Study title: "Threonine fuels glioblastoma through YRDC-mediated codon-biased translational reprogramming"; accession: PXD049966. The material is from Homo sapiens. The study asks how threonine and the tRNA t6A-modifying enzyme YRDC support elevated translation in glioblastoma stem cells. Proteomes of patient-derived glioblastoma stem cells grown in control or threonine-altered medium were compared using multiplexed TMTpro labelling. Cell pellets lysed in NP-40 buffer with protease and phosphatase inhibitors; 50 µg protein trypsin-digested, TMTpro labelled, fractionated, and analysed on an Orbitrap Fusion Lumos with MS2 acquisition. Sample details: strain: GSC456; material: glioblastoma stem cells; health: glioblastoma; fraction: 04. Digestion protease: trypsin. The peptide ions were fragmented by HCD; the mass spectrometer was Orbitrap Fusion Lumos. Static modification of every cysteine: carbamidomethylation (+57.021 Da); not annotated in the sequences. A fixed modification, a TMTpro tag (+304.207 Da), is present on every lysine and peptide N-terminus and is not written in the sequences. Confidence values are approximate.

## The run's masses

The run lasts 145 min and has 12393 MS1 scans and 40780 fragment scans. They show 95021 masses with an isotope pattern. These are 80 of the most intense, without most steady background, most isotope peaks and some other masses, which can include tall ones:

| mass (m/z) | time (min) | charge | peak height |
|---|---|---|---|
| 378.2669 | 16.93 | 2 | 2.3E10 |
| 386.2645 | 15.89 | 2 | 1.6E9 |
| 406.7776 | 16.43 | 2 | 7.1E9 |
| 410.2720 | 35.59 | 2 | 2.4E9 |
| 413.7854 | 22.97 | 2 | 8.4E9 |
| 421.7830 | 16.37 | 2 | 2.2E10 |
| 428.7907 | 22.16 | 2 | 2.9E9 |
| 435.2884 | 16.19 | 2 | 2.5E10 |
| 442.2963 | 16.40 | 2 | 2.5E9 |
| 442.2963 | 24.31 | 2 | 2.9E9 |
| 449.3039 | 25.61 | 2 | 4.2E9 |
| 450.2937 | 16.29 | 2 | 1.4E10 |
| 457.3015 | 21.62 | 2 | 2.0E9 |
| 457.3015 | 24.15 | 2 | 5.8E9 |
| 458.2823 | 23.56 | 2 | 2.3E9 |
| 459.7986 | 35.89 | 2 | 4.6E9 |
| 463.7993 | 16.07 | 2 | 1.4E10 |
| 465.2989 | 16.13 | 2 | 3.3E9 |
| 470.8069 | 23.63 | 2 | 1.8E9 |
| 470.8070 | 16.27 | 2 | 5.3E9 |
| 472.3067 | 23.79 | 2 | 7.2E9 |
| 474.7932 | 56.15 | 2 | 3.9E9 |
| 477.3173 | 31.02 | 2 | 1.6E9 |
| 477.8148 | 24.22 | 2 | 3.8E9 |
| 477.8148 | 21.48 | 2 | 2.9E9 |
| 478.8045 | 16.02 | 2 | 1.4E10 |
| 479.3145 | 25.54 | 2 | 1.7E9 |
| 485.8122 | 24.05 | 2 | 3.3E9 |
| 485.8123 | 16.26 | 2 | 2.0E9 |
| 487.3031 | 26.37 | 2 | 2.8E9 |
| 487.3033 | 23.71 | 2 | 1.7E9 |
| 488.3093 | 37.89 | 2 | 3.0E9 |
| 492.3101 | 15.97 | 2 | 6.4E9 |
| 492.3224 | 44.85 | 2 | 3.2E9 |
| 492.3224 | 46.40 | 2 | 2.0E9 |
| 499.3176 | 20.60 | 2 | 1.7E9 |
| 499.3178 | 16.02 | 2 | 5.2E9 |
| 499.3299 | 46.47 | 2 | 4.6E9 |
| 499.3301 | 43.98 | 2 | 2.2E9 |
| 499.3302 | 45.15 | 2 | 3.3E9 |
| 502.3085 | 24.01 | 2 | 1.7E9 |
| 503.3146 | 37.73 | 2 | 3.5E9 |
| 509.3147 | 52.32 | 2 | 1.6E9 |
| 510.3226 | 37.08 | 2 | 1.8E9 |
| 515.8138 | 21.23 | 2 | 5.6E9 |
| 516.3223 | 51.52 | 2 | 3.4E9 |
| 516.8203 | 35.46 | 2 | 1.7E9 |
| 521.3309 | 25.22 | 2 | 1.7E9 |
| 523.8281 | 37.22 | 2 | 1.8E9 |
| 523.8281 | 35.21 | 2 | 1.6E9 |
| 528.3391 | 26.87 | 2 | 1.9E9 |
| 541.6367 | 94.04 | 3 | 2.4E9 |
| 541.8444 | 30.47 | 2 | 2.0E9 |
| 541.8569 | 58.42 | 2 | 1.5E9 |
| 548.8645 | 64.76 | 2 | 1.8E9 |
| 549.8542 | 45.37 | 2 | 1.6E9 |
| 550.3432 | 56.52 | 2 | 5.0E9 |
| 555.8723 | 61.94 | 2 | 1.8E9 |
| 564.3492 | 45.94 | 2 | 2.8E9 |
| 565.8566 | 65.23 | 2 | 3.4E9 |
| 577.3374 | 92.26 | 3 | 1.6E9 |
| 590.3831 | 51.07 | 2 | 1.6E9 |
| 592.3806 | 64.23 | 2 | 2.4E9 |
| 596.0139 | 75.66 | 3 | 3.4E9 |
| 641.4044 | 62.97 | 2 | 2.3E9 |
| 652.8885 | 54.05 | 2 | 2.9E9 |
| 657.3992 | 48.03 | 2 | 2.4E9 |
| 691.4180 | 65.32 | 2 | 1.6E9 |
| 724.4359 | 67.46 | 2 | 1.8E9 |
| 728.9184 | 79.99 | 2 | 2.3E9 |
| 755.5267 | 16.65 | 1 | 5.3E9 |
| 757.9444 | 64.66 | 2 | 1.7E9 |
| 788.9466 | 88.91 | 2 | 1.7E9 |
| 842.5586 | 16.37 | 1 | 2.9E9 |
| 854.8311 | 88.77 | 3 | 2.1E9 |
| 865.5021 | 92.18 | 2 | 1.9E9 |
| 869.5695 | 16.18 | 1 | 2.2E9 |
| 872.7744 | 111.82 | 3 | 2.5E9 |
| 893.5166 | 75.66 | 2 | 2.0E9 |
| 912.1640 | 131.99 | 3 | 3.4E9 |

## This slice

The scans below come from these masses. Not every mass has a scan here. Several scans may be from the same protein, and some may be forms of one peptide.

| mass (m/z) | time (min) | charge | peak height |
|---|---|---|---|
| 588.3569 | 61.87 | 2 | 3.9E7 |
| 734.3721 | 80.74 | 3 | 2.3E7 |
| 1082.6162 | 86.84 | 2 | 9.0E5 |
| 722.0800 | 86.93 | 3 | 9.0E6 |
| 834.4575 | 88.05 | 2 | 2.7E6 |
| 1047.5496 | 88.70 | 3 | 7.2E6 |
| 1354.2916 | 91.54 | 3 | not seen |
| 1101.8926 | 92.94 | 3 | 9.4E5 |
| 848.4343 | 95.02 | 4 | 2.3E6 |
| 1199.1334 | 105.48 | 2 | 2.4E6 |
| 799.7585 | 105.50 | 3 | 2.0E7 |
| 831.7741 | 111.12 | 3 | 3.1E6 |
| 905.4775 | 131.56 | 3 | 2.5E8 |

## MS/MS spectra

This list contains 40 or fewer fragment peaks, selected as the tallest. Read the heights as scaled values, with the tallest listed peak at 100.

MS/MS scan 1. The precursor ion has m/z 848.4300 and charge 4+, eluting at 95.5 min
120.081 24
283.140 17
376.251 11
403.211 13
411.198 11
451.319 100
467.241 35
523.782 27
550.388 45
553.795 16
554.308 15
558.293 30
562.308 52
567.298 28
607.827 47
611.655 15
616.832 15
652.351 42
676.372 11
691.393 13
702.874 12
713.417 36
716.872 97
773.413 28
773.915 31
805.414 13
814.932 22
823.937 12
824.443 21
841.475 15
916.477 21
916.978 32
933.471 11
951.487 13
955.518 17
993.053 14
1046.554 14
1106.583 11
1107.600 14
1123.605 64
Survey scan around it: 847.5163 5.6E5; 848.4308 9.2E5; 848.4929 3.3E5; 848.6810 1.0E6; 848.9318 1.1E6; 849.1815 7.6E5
Peak identities:
  120.08 Imm-F
  283.14 int. PAN
  376.25 b1
  403.21 b4(2+)
  411.20 int. PANQ
  451.32 y1
  467.24 b5(2+)
  523.78 b6(2+)
  550.39 y2
  553.80 y7-NH3(2+)
  558.29 b7-H2O(2+)
  562.31 y7(2+)
  567.30 b7(2+)
  607.83 b8-H2O(2+)
  616.83 b8(2+)
  652.35 b9(2+)
  676.37 b3
  713.42 y3
  716.87 b10(2+)
  773.41 b11(2+)
  773.92 b11(2+) M+1
  805.41 b4
  814.93 b12-H2O(2+)
  823.94 b12(2+)
  824.44 y4-NH3
  841.48 y4
  916.48 b14(2+)
  916.98 b14(2+) M+1
  933.47 b5
  955.52 y5
  1046.55 b6
  1106.58 y7-NH3
  1123.61 y7
Leading candidate: AYHEQLSVAEITNACFEPANQM(+31.99)VK (prob. 0.90)
From: Tubulin alpha-1A chain (TUBA1A, Q71U36) (or a close relative)

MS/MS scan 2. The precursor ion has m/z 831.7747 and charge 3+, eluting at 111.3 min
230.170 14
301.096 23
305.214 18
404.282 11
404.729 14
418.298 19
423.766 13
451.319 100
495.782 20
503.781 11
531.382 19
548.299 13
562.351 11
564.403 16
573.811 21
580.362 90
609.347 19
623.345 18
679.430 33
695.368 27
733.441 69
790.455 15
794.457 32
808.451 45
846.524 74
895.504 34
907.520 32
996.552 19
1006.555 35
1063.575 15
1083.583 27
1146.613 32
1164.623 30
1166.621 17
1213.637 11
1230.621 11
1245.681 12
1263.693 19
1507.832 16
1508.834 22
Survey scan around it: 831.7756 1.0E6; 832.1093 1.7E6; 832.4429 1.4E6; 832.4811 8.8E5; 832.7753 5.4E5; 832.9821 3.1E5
Peak identities:
  305.21 intact tag
  418.30 b1
  451.32 y1
  531.38 b2
  562.35 y2-H2O
  580.36 y2
  679.43 y3
  733.44 b4
  794.46 y4
  846.52 b5
  895.50 y5
  996.55 y6
  1006.56 b6
  1063.58 b7
  1083.58 y7
  1146.61 b8-H2O
  1164.62 b8
  1166.62 y8-CH4SO
  1230.62 y8
  1245.68 b9-H2O
  1263.69 b9
Leading candidate: LLSDLCGTVM(+15.99)STTDVEK (prob. 0.99)
From: Programmed cell death protein 4 (PDCD4, Q53EL6)

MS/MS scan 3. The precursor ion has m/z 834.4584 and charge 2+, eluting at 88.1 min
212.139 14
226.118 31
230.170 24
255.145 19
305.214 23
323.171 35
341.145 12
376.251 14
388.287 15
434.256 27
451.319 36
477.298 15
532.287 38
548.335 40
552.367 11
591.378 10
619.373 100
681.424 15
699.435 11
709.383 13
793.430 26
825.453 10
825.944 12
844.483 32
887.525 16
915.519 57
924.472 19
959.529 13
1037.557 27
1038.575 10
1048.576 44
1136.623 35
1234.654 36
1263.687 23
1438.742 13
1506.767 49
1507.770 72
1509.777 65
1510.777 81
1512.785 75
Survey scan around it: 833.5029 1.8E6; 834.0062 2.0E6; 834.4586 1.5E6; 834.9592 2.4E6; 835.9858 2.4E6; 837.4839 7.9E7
Peak identities:
  255.15 y2-NH3
  305.21 intact tag
  434.26 b1
  532.29 y4
  709.38 b3
  825.45 precursor-H2O(2+)
  825.94 precursor-NH3(2+)
  924.47 b5
  959.53 y8
  1037.56 b6
  1136.62 b7
  1234.65 y10
Leading candidate: EFQTNLVPYPR (prob. 0.99)
From: Tubulin alpha-1A chain (TUBA1A, Q71U36) (or a close relative)

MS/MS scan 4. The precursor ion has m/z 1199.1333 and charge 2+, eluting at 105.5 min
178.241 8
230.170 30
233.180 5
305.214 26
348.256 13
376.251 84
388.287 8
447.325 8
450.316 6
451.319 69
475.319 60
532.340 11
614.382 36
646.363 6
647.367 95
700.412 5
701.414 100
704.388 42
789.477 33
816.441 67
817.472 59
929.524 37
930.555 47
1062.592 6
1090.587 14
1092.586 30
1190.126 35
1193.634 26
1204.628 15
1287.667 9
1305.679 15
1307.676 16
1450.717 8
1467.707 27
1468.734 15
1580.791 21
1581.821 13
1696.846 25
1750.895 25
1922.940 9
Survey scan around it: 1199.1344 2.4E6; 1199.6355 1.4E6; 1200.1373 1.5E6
Peak identities:
  305.21 intact tag
  348.26 a1
  376.25 b1
  447.33 a2
  451.32 y1
  475.32 b2
  532.34 b3
  614.38 y2
  647.37 b4
  701.41 y3
  704.39 b5
  789.48 a6
  816.44 y4
  817.47 b6
  929.52 y5
  930.56 b7
  1062.59 a8
  1090.59 b8
  1092.59 y6
  1190.13 precursor-H2O(2+)
  1193.63 y7
  1204.63 b9
  1287.67 b10-H2O
  1305.68 b10
  1307.68 y8
  1450.72 b11-H2O
  1467.71 y9
  1468.73 b11
  1580.79 y10
  1581.82 b12
  1696.85 b13
  1750.90 y12
  1922.94 y14
Leading candidate: AVGDGILCNTYIDSYK (prob. 0.99)
From: Programmed cell death protein 4 (PDCD4, Q53EL6)

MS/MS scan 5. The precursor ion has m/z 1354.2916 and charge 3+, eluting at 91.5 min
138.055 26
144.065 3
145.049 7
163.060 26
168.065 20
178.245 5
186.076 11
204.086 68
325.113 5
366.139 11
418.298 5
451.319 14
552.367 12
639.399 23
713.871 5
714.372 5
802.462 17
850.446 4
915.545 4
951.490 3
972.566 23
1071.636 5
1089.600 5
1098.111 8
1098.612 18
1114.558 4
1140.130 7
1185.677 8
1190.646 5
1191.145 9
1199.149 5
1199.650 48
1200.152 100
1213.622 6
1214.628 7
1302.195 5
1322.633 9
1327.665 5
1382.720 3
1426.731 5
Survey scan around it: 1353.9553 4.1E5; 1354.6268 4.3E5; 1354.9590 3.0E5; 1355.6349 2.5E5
Peak identities:
  138.06 HexNAc fragment oxonium
  144.07 HexNAc fragment oxonium
  168.07 HexNAc-2H2O oxonium
  186.08 HexNAc-H2O oxonium
  204.09 HexNAc oxonium
  366.14 HexHexNAc oxonium
  418.30 b1
  451.32 y1
  552.37 y2
  639.40 y3
  802.46 y4
  915.55 y5
  972.57 y6
  1071.64 y7
  1098.11 Y0(2+)
  1098.61 Y0(2+) M+1
  1185.68 y8
  1199.65 Y1(2+)
  1200.15 Y1(2+) M+1
Leading candidate: LN(+1864.63)DTYVNVGLYSTK as its M+1 isotope (prob. 0.90)
From: Nuclear envelope integral membrane protein 1 (NEMP1, O14524)

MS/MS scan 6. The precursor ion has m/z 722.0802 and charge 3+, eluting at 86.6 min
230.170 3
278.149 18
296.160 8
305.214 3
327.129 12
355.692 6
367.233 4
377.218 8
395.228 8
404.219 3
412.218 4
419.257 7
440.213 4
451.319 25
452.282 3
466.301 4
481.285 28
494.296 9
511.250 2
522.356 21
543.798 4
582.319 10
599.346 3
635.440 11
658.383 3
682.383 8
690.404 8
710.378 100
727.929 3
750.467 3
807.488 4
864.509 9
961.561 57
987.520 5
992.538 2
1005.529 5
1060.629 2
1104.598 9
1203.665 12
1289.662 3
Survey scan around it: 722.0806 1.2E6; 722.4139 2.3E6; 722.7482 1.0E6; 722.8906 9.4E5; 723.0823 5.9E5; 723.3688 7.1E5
Peak identities:
  278.15 int. PPT-H2O
  296.16 int. PPT
  305.21 intact tag
  327.13 int. PGGD
  395.23 int. PPTV
  419.26 b1
  440.21 int. PGGDL
  451.32 y1
  481.29 y7(2+)
  494.30 int. PPTVV
  511.25 int. PGGDLA
  522.36 y2
  582.32 b2
  635.44 y3
  682.38 a3
  710.38 b3
  727.93 y12(2+)
  750.47 y4
  807.49 y5
  864.51 y6
  961.56 y7
  987.52 b6-H2O
  1005.53 b6
  1060.63 y8
  1104.60 b7
  1203.67 b8
Leading candidate: NYQPPTVVPGGDLAK (prob. 0.99)
From: Tubulin alpha-1A chain (TUBA1A, Q71U36) (or a close relative)

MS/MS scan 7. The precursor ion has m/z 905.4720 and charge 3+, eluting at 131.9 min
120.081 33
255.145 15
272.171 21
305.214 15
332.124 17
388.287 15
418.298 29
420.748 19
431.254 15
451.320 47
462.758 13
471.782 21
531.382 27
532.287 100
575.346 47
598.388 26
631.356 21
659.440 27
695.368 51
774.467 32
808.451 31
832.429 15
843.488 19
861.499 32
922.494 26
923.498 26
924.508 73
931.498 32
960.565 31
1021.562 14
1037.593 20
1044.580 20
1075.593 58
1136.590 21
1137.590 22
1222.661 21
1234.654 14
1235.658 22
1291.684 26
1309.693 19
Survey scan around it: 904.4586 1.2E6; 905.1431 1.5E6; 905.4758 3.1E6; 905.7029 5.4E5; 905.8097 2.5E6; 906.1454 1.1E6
Peak identities:
  120.08 Imm-F
  255.15 y2-NH3
  272.17 y2
  305.21 intact tag
  532.29 y4
  631.36 y5
  695.37 b4
  808.45 b5
  922.49 b6
  923.50 b6 M+1
  1021.56 b7
  1136.59 b8
  1137.59 b8 M+1
Leading candidate: FDGALNVDLTEFQTN(+0.98)LVPYPR (prob. 0.45) / FDGALNVDLTEFQ(+0.98)TNLVPYPR (prob. 0.25) / FDGALNVDLTEFQTNLVPYPR as its M+1 isotope (prob. 0.10)
From: Tubulin alpha-1A chain (TUBA1A, Q71U36) (or a close relative), if the peptide is right

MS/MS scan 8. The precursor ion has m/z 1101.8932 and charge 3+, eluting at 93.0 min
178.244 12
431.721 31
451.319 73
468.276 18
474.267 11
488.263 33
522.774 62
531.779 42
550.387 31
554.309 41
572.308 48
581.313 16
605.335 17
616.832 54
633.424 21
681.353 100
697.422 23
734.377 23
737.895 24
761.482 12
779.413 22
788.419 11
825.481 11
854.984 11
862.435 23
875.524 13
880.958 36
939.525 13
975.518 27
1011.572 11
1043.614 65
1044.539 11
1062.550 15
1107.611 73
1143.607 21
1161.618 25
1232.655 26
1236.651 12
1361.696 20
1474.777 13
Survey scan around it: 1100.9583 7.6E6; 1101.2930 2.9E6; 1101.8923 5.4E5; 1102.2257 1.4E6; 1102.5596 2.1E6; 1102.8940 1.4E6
Peak identities:
  431.72 b4(2+)
  451.32 y1
  468.28 b1
  488.26 b5(2+)
  522.77 b6-H2O(2+)
  531.78 b6(2+)
  550.39 y2
  554.31 y7(2+)
  572.31 b7-H2O(2+)
  581.31 b7(2+)
  605.34 b2
  616.83 b8(2+)
  633.42 y3-CH4SO
  681.35 b9(2+)
  697.42 y3
  734.38 b3
  737.90 b10(2+)
  761.48 y4-CH4SO
  779.41 b11-H2O(2+)
  788.42 b11(2+)
  825.48 y4
  862.44 b4
  875.52 y5-CH4SO
  880.96 b13(2+)
  939.53 y5
  975.52 b5
  1043.61 y7-CH4SO
  1044.54 b6-H2O
  1062.55 b6
  1107.61 y7
  1143.61 b7-H2O
  1161.62 b7
  1232.66 b8
  1236.65 y8
  1361.70 b9
  1474.78 b10
Leading candidate: YHEQLSVAEITNACFEPANQM(+15.99)VK (prob. 0.99)
From: Tubulin alpha-1A chain (TUBA1A, Q71U36) (or a close relative)

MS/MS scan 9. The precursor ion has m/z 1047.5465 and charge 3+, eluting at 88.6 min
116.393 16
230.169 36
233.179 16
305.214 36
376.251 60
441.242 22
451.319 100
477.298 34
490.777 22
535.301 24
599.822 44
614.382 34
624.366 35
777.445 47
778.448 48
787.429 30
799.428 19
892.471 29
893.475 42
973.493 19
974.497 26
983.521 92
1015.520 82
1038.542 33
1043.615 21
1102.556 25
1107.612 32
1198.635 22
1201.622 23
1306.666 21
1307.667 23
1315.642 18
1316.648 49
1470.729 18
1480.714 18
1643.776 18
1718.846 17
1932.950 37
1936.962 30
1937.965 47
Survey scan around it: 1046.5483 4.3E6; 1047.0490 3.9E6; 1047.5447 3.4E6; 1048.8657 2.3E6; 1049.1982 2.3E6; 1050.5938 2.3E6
Against scan 8, the neutral mass is about 163.04 Da lighter. Recurring here: scan 8's y1 and y7. Moved by the same mass, divided by the ion's charge: that scan's b8(2+) to 535.30 (b7(2+) here), b9 to 1198.64 (b8 here), b9(2+) to 599.82 (b8(2+) here), b13(2+) to 799.43 (b12(2+) here).
Peak identities:
  305.21 intact tag
  441.24 b5-H2O(2+)
  451.32 y1
  490.78 b6-H2O(2+)
  535.30 b7(2+)
  599.82 b8(2+)
  799.43 b12(2+)
  1043.62 y7-CH4SO
  1107.61 y7
  1198.64 b8
Leading candidate: HEQLSVAEITNACFEPANQM(+15.99)VK (prob. 0.60)
From: Tubulin alpha-1A chain (TUBA1A, Q71U36) (or a close relative), if the peptide is right

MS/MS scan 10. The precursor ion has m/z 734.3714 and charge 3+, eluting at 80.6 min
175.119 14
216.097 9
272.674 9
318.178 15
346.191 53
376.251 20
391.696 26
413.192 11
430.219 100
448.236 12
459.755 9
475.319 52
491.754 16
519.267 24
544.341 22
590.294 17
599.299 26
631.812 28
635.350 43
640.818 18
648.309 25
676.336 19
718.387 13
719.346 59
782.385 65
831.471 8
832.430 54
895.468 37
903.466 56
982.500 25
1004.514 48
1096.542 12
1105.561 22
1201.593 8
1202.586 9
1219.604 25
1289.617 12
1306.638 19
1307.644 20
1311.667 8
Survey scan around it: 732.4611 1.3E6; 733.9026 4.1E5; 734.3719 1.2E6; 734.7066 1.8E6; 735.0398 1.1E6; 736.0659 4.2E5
Peak identities:
  175.12 y1
  216.10 int. NT
  376.25 b1
  430.22 y3-H2O
  475.32 b2
  519.27 y4
  635.35 b3
  648.31 y5
  718.39 b4-CH4SO
  719.35 y6
  782.39 b4
  831.47 b5-CH4SO
  832.43 y7
  895.47 b5
  903.47 y8
  982.50 b6
  1004.51 y9
  1096.54 b7
  1105.56 y10
  1201.59 y11-H2O
  1202.59 y11-NH3
  1219.60 y11
  1289.62 y12-NH3
  1306.64 y12
  1307.64 y12 M+1
Leading candidate: AVCM(+15.99)LSNTTAIAEAW(+15.99)AR (prob. 0.70)
From: Tubulin alpha-1A chain (TUBA1A, Q71U36) (or a close relative), if the peptide is right

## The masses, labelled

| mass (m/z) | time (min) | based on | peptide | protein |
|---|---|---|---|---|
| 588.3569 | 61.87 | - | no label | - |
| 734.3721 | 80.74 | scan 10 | AVCM(+15.99)LSNTTAIAEAW(+15.99)AR (uncertain) | TUBA1A (or a close relative), if the peptide is right |
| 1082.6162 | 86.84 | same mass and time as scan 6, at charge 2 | NYQPPTVVPGGDLAK | TUBA1A (or a close relative) |
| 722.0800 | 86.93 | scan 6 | NYQPPTVVPGGDLAK | TUBA1A (or a close relative) |
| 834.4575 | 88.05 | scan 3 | EFQTNLVPYPR | TUBA1A (or a close relative) |
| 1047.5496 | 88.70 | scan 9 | HEQLSVAEITNACFEPANQM(+15.99)VK (uncertain) | TUBA1A (or a close relative), if the peptide is right |
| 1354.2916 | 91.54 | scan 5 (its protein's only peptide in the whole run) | LN(+1864.63)DTYVNVGLYSTK as its M+1 isotope | NEMP1 (rests on one peptide) |
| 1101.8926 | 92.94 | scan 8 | YHEQLSVAEITNACFEPANQM(+15.99)VK | TUBA1A (or a close relative) |
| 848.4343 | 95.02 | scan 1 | AYHEQLSVAEITNACFEPANQM(+31.99)VK | TUBA1A (or a close relative) |
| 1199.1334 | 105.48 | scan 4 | AVGDGILCNTYIDSYK | PDCD4 |
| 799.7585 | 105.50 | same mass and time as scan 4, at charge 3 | AVGDGILCNTYIDSYK | PDCD4 |
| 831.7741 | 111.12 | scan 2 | LLSDLCGTVM(+15.99)STTDVEK | PDCD4 |
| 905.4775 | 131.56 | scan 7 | FDGALNVDLTEFQTN(+0.98)LVPYPR (only a guess) | TUBA1A (or a close relative), if the peptide is right |

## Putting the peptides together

- Scans 1, 3, 6 and 8: 4 peptides of Tubulin alpha-1A chain (TUBA1A, Q71U36). These scans cover residues 254-264, 281-304 and 356-370 of its 451 residues. Each could also come from a close relative. Scans 7, 9 and 10 may belong here too.
- Scans 2 and 4: 2 peptides of Programmed cell death protein 4 (PDCD4, Q53EL6). These scans cover residues 222-238 and 268-283 of its 469 residues.